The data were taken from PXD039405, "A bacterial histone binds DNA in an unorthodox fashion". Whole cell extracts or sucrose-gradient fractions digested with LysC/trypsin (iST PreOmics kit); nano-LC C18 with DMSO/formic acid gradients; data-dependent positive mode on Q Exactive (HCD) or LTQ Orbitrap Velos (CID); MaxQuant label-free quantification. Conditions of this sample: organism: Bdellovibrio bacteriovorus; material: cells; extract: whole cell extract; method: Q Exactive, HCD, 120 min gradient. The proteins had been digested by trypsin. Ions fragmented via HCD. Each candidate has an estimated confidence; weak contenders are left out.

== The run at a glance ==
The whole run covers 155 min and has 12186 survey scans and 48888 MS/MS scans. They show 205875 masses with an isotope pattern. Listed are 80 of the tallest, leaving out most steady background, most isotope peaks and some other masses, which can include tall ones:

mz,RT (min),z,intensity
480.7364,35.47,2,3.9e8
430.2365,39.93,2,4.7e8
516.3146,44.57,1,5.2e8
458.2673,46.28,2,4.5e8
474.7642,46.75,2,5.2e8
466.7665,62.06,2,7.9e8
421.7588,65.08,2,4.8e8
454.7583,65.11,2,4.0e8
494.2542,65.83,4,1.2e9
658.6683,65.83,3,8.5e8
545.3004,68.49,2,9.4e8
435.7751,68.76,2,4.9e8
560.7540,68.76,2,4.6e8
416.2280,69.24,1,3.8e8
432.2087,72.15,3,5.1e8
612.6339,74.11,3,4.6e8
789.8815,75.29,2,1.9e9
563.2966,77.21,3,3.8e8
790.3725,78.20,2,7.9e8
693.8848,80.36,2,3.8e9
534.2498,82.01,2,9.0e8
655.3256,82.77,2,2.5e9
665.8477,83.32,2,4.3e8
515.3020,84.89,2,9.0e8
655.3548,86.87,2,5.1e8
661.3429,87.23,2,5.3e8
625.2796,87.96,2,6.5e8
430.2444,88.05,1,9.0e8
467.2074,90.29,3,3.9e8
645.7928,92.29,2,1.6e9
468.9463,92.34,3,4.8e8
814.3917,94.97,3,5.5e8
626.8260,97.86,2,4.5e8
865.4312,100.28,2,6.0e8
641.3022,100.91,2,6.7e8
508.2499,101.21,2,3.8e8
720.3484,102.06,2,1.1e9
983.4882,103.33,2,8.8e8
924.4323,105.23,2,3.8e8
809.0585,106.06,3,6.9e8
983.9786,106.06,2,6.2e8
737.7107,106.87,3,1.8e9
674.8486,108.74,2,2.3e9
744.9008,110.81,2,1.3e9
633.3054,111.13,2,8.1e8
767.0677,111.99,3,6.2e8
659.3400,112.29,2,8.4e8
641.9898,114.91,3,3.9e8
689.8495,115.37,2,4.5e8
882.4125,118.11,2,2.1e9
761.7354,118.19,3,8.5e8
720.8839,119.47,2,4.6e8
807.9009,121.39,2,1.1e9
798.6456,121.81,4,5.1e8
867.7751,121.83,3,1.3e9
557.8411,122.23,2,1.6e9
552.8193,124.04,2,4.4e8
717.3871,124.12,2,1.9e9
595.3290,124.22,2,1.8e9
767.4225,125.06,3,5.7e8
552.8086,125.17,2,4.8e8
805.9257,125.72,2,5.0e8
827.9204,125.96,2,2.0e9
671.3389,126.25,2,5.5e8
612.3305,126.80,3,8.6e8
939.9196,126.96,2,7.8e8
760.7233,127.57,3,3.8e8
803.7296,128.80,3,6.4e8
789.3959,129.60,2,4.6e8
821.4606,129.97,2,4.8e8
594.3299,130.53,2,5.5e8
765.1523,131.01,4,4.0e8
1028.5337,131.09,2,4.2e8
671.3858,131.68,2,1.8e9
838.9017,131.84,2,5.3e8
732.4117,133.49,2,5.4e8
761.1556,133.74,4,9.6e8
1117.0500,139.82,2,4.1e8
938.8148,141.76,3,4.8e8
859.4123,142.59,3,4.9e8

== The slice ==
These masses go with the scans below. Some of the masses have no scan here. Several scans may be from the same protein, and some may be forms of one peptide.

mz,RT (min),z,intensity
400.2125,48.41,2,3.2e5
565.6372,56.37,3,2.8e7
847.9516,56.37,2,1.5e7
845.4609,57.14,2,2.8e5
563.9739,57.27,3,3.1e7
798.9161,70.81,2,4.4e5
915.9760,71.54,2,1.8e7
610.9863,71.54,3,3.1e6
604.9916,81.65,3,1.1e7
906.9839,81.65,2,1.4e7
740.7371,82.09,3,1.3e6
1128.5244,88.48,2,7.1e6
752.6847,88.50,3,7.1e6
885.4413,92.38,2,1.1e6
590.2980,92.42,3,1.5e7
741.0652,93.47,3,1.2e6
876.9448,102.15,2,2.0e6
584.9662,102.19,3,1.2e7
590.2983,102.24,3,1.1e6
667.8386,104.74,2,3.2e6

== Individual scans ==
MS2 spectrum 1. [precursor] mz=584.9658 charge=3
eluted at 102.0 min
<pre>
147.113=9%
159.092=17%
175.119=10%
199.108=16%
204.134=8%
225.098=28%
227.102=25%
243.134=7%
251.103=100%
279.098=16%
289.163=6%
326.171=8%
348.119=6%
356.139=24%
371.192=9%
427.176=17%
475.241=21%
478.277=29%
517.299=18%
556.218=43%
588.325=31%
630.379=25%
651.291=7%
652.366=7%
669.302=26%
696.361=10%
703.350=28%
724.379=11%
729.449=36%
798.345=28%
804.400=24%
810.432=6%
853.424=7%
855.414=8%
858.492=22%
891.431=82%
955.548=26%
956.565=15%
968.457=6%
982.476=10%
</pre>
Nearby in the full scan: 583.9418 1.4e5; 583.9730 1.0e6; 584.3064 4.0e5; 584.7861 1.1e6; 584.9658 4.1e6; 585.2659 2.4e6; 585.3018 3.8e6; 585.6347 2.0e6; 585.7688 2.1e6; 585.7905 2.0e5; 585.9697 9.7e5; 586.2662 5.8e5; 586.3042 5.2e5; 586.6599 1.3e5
Candidate sequences:
1. SHMAELEPEVLEQIK, probability 99%
Source protein: Translation initiation factor IF-2 (infB, Q6MMS6)
Fragment matches:
ion	m/z
y1	147.11
int(EP-CO)	199.11
b2	225.10
int(EP)	227.10
int(EL)	243.13
int(PEV)	326.17
b3	356.14
int(LEQ)	371.19
b4	427.18
y8 2+	478.28
y4	517.30
b5	556.22
y5	630.38
b6-H2O	651.29
b6	669.30
int(PEVLEQ)	696.36
y6	729.45
b7	798.35
y7	858.49
y8	955.55

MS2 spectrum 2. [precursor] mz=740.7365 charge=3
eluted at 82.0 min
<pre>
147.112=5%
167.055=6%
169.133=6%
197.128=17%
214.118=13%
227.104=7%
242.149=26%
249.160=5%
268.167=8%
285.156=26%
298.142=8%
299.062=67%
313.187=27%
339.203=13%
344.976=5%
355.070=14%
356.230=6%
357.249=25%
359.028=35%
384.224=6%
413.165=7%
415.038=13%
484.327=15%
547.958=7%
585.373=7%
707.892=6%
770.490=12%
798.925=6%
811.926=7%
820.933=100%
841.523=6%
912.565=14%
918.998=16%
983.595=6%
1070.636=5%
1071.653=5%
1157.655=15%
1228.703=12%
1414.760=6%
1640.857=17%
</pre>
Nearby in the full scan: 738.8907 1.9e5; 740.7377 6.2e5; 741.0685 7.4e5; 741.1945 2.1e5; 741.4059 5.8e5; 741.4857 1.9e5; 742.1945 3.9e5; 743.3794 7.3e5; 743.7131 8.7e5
Candidate sequences:
1. AAVAAPVPEADASSAAAK(cam)TPVIR, probability 90%
Source protein: Translation initiation factor IF-2 (infB, Q6MMS6)
Fragment matches:
ion	m/z
int(PV-CO)	169.13
int(PV)	197.13
int(AAA)	214.12
int(PE)	227.10
b3	242.15
int(APV)	268.17
int(PEA)	298.14
b4	313.19
int(VAAP)	339.20
a5	356.23
b5	384.22
int(PEAD)	413.17
y4	484.33
y5	585.37
y14 2+	707.89
y6	770.49
y16-H2O 2+	811.93
y16 2+	820.93
y7	841.52
y8	912.57
y18 2+	919.00
y9	983.60
y10	1070.64
y11	1157.66
y12	1228.70
y14	1414.76
y16	1640.86

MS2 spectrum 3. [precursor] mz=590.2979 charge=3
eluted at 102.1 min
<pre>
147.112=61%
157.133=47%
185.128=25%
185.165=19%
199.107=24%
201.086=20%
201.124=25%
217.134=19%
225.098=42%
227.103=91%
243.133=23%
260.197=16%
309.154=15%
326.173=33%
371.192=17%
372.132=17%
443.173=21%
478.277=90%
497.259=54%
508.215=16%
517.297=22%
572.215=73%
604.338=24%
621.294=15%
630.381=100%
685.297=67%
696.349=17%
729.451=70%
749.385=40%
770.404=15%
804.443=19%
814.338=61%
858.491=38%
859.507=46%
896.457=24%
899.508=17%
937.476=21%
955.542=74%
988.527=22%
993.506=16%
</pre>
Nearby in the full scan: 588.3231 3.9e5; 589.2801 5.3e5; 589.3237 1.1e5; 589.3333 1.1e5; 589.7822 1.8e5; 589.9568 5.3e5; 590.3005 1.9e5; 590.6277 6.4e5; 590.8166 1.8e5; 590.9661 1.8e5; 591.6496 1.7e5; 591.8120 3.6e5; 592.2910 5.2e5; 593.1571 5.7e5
Relative to scan 1, this peptide measures about 16.00 Da heavier. Shared peaks include scan 1's b2, y1, y4, y5, y6, y7, y8 and y8 2+. Shifted by that mass: scan 1's b3 to 372.13, b4 to 443.17, b5 to 572.22, b6 to 685.30, b7 to 814.34.
Candidate sequences:
1. SHM(ox)AELEPEVLEQIK, probability 99%
Source protein: Translation initiation factor IF-2 (infB, Q6MMS6)
Fragment matches:
ion	m/z
y1	147.11
int(EP-CO)	199.11
int(AE)	201.09
b2	225.10
int(EP)	227.10
int(EL)	243.13
y2	260.20
int(PEV)	326.17
int(LEQ)	371.19
b3	372.13
b4	443.17
y8 2+	478.28
b5-CH4SO	508.22
y4	517.30
b5	572.22
b6-CH4SO	621.29
y5	630.38
b6	685.30
y6	729.45
b7	814.34
y7	858.49
y8	955.54

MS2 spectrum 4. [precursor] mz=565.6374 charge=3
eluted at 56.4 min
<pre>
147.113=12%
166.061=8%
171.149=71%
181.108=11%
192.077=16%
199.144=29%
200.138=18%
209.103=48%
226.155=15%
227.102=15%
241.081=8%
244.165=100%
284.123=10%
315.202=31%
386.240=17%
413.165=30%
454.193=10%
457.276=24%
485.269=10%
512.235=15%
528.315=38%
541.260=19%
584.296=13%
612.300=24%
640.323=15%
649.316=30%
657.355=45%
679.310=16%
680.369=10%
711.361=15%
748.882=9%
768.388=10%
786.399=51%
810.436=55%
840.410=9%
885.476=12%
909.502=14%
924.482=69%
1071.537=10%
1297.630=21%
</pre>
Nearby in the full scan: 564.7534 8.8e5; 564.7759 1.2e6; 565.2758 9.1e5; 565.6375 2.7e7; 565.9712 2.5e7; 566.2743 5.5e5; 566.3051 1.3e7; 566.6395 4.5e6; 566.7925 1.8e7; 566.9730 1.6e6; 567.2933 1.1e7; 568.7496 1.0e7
Candidate sequences:
1. VVAKPEGEVEEAAAAPK, probability 99%
Source protein: Translation initiation factor IF-2 (infB, Q6MMS6)
Fragment matches:
ion	m/z
y1	147.11
a2	171.15
b2	199.14
int(AK)	200.14
y2-H2O	226.16
int(PE)	227.10
y2	244.17
int(PEG)	284.12
y3	315.20
y4	386.24
int(PEGE)	413.17
y5	457.28
int(PEGEV)	512.24
y6	528.32
b11 2+	584.30
y13 2+	649.32
y7	657.36
y15 2+	748.88
y8-H2O	768.39
y8	786.40
b8	810.44
b9	909.50
y11	1071.54
y13	1297.63

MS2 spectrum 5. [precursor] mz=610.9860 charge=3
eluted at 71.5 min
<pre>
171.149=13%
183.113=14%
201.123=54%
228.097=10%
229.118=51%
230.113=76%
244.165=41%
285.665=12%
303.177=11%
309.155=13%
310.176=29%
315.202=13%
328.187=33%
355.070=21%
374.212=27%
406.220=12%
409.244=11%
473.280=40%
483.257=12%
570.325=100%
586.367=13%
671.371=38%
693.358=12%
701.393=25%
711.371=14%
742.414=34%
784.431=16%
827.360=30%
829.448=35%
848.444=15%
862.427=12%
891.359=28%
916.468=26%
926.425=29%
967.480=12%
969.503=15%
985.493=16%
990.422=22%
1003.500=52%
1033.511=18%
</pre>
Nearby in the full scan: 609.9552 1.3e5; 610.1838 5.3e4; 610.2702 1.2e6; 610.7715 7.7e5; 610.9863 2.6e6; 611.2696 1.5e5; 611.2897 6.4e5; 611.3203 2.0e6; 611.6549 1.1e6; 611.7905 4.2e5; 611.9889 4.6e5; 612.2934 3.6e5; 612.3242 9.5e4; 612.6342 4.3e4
Candidate sequences:
1. EVVVGTSGVSSSATPASAPK, probability 99%
Source protein: Translation initiation factor IF-2 (infB, Q6MMS6)
Fragment matches:
ion	m/z
a2	201.12
b2	229.12
int(ASA)	230.11
y2	244.17
y6 2+	285.67
b3-H2O	310.18
y3	315.20
b3	328.19
y9-H2O 2+	406.22
b4-H2O	409.24
y6	570.33
y7	671.37
b8-H2O	711.37
y8	742.41
y9	829.45
y10	916.47
y11-H2O	985.49
y11	1003.50

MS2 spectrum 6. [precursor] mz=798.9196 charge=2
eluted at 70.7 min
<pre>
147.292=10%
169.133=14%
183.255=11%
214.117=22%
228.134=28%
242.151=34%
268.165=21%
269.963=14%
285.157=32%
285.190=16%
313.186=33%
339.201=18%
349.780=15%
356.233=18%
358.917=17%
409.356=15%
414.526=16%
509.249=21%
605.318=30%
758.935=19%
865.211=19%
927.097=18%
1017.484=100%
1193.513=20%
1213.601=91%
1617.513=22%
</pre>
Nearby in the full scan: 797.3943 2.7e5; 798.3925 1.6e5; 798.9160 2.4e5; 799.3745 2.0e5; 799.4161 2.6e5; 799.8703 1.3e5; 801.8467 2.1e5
Relative to scan 2, the neutral mass is about 623.36 Da lighter. Shared peaks include that scan's b3 and b4. Moved by the same mass, divided by the ion's charge: that scan's y16 to 1017.48 (y11 here), y16 2+ to 509.25 (y11 2+ here).
Candidate sequences:
1. AAVAAPVPEADASSAAAK, probability 90%
Source protein: Translation initiation factor IF-2 (infB, Q6MMS6)
Fragment matches:
ion	m/z
int(AAA)	214.12
b3	242.15
int(APV)	268.17
a4	285.19
b4	313.19
int(VAAP)	339.20
y11 2+	509.25
y7	605.32
y11	1017.48
y13	1213.60

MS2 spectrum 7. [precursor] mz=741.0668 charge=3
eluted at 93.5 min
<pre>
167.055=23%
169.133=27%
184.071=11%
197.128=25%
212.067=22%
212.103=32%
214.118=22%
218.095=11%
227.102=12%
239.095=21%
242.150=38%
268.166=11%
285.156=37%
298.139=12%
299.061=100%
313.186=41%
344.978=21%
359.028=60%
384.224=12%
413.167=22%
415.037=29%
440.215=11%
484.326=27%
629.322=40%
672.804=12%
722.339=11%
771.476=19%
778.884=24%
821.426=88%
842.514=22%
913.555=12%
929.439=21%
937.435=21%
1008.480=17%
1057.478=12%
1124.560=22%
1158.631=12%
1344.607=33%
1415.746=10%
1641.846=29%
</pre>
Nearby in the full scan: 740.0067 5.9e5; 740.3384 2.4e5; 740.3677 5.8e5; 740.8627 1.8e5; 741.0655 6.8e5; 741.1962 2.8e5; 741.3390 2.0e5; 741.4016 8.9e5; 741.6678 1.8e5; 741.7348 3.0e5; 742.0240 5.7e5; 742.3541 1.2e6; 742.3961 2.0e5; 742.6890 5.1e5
Candidate sequences:
1. AAVAAPVPEADASSAAAK(cm)TPVIR, probability 40%
Source protein: Translation initiation factor IF-2 (infB, Q6MMS6), if the peptide is right
Fragment matches:
ion	m/z
int(AAA)	214.12
b3	242.15
int(APV)	268.17
int(PEA)	298.14
b4	313.19
b5	384.22
int(PEAD)	413.17
y4	484.33
y6	771.48
y16 2+	821.43
y7	842.51
y8	913.56
y11	1158.63
y14	1415.75
y16	1641.85

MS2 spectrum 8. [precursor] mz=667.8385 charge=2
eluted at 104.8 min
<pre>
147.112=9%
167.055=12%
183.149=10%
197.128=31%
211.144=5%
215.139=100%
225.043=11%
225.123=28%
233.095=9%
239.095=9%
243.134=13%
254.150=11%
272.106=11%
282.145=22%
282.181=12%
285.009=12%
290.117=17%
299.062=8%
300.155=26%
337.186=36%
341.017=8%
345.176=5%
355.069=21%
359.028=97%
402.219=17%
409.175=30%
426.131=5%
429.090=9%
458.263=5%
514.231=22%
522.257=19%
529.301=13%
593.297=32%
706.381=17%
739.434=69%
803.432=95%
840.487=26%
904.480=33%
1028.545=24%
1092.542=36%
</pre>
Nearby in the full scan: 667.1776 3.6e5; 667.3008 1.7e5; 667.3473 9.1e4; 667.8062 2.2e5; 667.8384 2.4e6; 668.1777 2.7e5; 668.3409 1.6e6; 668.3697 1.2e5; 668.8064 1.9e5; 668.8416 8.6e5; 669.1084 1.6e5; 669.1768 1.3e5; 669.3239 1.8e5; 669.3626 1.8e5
Candidate sequences:
1. EIGMTPLALM(ox)DK, probability 99%
Source protein: Translation initiation factor IF-2 (infB, Q6MMS6)
Fragment matches:
ion	m/z
y1	147.11
int(PL-CO)	183.15
int(PL)	211.14
a2	215.14
b2-H2O	225.12
int(MT)	233.10
b2	243.13
int(GMT-H2O)	272.11
b3-H2O	282.15
int(PLA)	282.18
int(GMT)	290.12
b3	300.16
y6-NH3 2+	345.18
y7 2+	402.22
y3	409.18
y4-CH4SO	458.26
b5-H2O	514.23
y4	522.26
y5-CH4SO	529.30
y5	593.30
y6	706.38
y7-CH4SO	739.43
y7	803.43
y8-CH4SO	840.49
y8	904.48
y10-CH4SO	1028.55
y10	1092.54

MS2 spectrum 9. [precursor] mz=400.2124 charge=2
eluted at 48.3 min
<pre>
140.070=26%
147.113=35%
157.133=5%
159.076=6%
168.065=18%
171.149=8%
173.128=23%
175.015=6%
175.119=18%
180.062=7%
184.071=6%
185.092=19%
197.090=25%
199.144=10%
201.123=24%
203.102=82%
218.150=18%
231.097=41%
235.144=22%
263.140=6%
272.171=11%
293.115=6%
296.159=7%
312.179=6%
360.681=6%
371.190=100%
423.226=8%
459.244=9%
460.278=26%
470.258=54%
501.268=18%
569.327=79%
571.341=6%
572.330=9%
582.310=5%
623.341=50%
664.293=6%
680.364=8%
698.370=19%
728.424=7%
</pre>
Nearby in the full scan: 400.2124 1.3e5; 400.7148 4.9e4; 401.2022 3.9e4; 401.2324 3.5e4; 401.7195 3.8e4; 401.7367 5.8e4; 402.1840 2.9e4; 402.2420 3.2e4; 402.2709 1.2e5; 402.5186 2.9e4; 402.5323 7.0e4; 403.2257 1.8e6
Candidate sequences:
1. TELDPPK, probability 40%
Source protein: Uncharacterized protein (LMANV2_150094, A0AAQ1NUB1, Leptospira interrogans), if the peptide is right
Fragment matches:
ion	m/z
y1	147.11
a2	203.10
b2	231.10
int(LDPP)	423.23
y5	569.33
y6-H2O	680.36
y6	698.37

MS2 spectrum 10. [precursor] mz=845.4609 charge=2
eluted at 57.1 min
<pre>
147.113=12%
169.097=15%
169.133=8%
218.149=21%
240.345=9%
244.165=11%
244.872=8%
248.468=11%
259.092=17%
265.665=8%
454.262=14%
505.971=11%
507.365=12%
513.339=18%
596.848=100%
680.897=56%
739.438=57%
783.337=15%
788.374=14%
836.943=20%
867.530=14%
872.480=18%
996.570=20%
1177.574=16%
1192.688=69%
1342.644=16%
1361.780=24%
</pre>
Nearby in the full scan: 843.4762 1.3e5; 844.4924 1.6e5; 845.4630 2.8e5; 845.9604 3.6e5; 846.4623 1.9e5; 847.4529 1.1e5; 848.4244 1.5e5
Candidate sequences:
1. EEAPAPVEKPEPVVAK, probability 99%
Source protein: Translation initiation factor IF-2 (infB, Q6MMS6)
Fragment matches:
ion	m/z
y1	147.11
int(AP)	169.10
y2	218.15
b2	259.09
int(PVEK)	454.26
y5	513.34
y11 2+	596.85
y13 2+	680.90
y7	739.44
prec-NH3 2+	836.94
y8	867.53
y9	996.57
b11	1177.57
y11	1192.69

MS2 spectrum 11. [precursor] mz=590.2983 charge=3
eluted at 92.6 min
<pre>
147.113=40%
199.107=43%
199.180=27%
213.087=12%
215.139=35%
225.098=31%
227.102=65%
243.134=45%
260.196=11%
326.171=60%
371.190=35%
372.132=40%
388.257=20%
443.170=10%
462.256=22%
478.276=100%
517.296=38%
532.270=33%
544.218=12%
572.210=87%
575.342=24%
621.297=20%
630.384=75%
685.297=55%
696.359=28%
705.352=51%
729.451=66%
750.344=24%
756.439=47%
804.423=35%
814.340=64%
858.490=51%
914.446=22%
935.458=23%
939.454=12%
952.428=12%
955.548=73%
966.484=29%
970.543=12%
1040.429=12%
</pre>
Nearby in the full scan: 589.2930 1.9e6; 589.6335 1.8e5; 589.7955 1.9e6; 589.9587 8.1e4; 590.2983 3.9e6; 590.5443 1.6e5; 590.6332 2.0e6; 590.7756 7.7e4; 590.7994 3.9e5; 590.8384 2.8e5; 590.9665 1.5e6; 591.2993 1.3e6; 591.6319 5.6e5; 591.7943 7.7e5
The same precursor as scan 3, but 9 min earlier. The peaks in common include scan 3's y1, y2, y4, y5, y6, y7, y8 and y8 2+.
Candidate sequences:
1. SHM(ox)AELEPEVLEQIK, probability 99%
Source protein: Translation initiation factor IF-2 (infB, Q6MMS6)
Fragment matches:
ion	m/z
y1	147.11
int(EP-CO)	199.11
b4-H2O 2+	213.09
int(EL-CO)	215.14
b2	225.10
int(EP)	227.10
int(EL)	243.13
y2	260.20
int(PEV)	326.17
int(LEQ)	371.19
b3	372.13
y3	388.26
b4	443.17
y8 2+	478.28
y4	517.30
a5	544.22
b5	572.21
b6-CH4SO	621.30
y5	630.38
b6	685.30
int(PEVLEQ)	696.36
y6	729.45
b7-CH4SO	750.34
b7	814.34
y7	858.49
y8	955.55
b9	1040.43

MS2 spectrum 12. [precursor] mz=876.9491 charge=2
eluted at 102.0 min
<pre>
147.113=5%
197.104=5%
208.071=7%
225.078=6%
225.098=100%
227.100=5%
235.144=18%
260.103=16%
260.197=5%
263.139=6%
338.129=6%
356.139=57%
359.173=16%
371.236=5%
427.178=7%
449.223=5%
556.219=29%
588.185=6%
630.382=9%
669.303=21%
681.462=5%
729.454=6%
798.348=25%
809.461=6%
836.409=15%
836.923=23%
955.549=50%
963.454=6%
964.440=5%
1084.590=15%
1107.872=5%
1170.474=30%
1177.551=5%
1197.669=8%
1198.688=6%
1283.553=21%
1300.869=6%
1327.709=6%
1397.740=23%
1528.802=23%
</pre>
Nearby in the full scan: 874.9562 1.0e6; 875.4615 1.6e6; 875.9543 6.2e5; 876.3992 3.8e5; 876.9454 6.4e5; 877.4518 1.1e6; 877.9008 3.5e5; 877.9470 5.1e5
The same neutral mass as scan 1, in a different charge state and at about the same time. Shared peaks include that scan's b4, b5, b6, b7, y1, y5, y6 and y8.
Candidate sequences:
1. SHMAELEPEVLEQIK, probability 99%
Source protein: Translation initiation factor IF-2 (infB, Q6MMS6)
Fragment matches:
ion	m/z
y1	147.11
a2	197.10
b2	225.10
y2	260.20
b3-H2O	338.13
b3	356.14
b4	427.18
b5	556.22
y5	630.38
b6	669.30
y6	729.45
b7	798.35
y8	955.55
y9	1084.59
y10	1197.67
y12	1397.74
y13	1528.80

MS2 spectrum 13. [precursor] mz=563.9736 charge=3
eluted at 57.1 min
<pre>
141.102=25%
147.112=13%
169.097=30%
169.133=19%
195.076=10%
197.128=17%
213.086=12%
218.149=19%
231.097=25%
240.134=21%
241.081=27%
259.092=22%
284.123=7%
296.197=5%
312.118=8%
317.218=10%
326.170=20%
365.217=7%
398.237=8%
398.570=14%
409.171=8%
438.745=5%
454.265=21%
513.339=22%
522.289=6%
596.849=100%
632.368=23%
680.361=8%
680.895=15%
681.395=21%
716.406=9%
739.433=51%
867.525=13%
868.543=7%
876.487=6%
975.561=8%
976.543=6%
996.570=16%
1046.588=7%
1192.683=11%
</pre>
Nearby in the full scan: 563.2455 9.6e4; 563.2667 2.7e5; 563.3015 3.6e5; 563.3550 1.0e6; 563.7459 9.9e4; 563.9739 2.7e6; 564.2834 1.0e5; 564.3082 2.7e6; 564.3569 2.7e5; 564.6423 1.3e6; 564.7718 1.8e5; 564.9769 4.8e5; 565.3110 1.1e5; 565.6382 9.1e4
The same neutral mass as scan 10, at another charge and at about the same time. The peaks in common include that scan's y2, y5, y7, y8, y9, y11, y11 2+ and y13 2+.
Candidate sequences:
1. EEAPAPVEKPEPVVAK, probability 99%
Source protein: Translation initiation factor IF-2 (infB, Q6MMS6)
Fragment matches:
ion	m/z
int(AP-CO)	141.10
y1	147.11
int(AP)	169.10
int(PV-CO)	169.13
int(PV)	197.13
y2	218.15
a2	231.10
int(APA)	240.13
b2-H2O	241.08
b2	259.09
int(PVV)	296.20
b3-H2O	312.12
y3	317.22
int(PVE)	326.17
int(PAPV)	365.22
b4-H2O	409.17
y13 3+	454.27
y5	513.34
int(PEPVV)	522.29
y11 2+	596.85
y12 2+	632.37
int(PVEKPE)	680.36
y13 2+	680.90
y13 2+ iso1	681.40
y14 2+	716.41
y7	739.43
y8	867.53
y9	996.57
y11	1192.68

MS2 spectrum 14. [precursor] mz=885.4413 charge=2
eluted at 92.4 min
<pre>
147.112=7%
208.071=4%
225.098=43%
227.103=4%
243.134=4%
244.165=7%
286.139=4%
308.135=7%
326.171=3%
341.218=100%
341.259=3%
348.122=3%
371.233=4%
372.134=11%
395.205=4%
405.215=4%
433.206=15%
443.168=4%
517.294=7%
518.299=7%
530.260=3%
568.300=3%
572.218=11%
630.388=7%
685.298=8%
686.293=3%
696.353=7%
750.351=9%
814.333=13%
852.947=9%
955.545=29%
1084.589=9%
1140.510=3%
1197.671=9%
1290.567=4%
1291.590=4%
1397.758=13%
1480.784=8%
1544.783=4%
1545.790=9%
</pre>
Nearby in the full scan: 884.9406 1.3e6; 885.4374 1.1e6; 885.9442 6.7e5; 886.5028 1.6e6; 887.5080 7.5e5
Candidate sequences:
1. SHM(ox)AELEPEVLEQIK at M+1, probability 99%
Source protein: Translation initiation factor IF-2 (infB, Q6MMS6)
Fragment matches:
ion	m/z
y1	147.11
b2	225.10
int(EP)	227.10
int(EL)	243.13
b3-CH4SO	308.14
int(PEV)	326.17
int(M(ox)AE)	348.12
y3-NH3	371.23
b3	372.13
b4	443.17
y4	517.29
y4 iso1	518.30
int(PEVLE)	568.30
b5	572.22
y5	630.39
b6	685.30
int(PEVLEQ)	696.35
b7	814.33
prec-CH4SO 2+	852.95
y8	955.55
y9	1084.59
y10	1197.67
y12	1397.76
y13-CH4SO	1480.78
y13	1544.78
y13 iso1	1545.79

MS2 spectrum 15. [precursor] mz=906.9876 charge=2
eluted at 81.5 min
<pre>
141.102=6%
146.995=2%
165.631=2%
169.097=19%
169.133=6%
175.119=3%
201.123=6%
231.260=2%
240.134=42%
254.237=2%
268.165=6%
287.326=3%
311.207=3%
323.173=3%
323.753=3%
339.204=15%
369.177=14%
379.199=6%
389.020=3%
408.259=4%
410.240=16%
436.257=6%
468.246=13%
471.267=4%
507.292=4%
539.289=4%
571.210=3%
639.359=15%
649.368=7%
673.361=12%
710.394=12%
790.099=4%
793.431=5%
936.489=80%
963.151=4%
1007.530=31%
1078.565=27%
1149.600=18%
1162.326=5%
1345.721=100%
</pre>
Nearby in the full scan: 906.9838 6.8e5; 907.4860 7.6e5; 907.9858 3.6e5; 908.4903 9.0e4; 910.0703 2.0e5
Candidate sequences:
1. EVPAAPVAAAPEAPAPQAR, probability 99%
Source protein: Translation initiation factor IF-2 (infB, Q6MMS6)
Fragment matches:
ion	m/z
int(PA-CO)	141.10
int(PA)	169.10
y1	175.12
a2	201.12
int(PAA)	240.13
int(VPA)	268.17
int(VPAA)	339.20
int(AAPE)	369.18
b4-H2O	379.20
int(PVAAA)	410.24
int(PAAPV)	436.26
b5	468.25
y4	471.27
int(PAAPVA)	507.29
y6	639.36
y14 2+	673.36
y7	710.39
y9	936.49
y10	1007.53
y11	1078.57
y12	1149.60
y14	1345.72

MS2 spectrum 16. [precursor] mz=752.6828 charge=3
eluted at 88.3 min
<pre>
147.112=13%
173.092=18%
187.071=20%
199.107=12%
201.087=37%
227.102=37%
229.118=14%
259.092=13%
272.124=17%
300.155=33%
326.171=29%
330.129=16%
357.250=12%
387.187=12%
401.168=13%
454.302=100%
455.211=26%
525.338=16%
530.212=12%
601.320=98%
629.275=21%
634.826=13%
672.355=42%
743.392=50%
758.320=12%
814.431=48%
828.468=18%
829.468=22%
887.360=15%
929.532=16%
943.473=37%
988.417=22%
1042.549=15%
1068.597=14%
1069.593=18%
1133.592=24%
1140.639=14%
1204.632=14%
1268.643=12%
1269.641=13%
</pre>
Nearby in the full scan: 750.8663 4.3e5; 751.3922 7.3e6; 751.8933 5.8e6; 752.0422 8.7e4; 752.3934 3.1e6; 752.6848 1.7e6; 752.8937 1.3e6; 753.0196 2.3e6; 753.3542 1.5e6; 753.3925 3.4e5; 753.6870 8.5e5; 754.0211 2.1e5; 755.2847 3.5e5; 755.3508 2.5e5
Candidate sequences:
1. AEAEEVEETPEVEAAAPVEEK, probability 99%
Source protein: Translation initiation factor IF-2 (infB, Q6MMS6)
Fragment matches:
ion	m/z
y1	147.11
a2	173.09
int(TP)	199.11
b2	201.09
int(PE)	227.10
int(EV)	229.12
int(EE)	259.09
b3	272.12
int(VEA)	300.16
int(PEV)	326.17
int(EAE)	330.13
y3-H2O	387.19
b4	401.17
int(PEVE)	455.21
b5	530.21
y5	601.32
b6	629.28
y12 2+	634.83
y6	672.36
y7	743.39
b7	758.32
y8	814.43
b8	887.36
y9	943.47
b9	988.42
y10	1042.55
y12	1268.64
y12 iso1	1269.64

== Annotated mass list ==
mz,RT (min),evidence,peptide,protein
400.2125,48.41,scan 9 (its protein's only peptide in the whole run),TELDPPK (only a guess),"Uncharacterized protein (A0AAQ1NUB1), if the peptide is right (rests on one peptide)"
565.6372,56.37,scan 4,VVAKPEGEVEEAAAAPK,infB
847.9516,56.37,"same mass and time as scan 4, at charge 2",VVAKPEGEVEEAAAAPK,infB
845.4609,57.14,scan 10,EEAPAPVEKPEPVVAK,infB
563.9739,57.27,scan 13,EEAPAPVEKPEPVVAK,infB
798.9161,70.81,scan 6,AAVAAPVPEADASSAAAK,infB
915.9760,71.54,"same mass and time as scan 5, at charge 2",EVVVGTSGVSSSATPASAPK,infB
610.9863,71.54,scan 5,EVVVGTSGVSSSATPASAPK,infB
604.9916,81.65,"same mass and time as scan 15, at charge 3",EVPAAPVAAAPEAPAPQAR,infB
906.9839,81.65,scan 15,EVPAAPVAAAPEAPAPQAR,infB
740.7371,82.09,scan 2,AAVAAPVPEADASSAAAK(cam)TPVIR,infB
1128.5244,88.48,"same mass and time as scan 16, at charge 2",AEAEEVEETPEVEAAAPVEEK,infB
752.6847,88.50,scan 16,AEAEEVEETPEVEAAAPVEEK,infB
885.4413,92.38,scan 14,SHM(ox)AELEPEVLEQIK at M+1,infB
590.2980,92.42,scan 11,SHM(ox)AELEPEVLEQIK,infB
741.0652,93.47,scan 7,AAVAAPVPEADASSAAAK(cm)TPVIR (only a guess),"infB, if the peptide is right"
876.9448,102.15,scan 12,SHMAELEPEVLEQIK,infB
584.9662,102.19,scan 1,SHMAELEPEVLEQIK,infB
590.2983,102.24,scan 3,SHM(ox)AELEPEVLEQIK,infB
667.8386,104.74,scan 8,EIGMTPLALM(ox)DK,infB

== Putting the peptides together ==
- Scans 1, 2, 3, 4, 5, 6, 8, 10, 11, 12, 13, 14, 15 and 16: 9 peptides of Translation initiation factor IF-2 (infB, Q6MMS6). These scans cover residues 12-23, 33-47, 75-97, 112-128, 141-161, 170-204 and 207-226 of its 975 residues. Scan 7 may belong here too.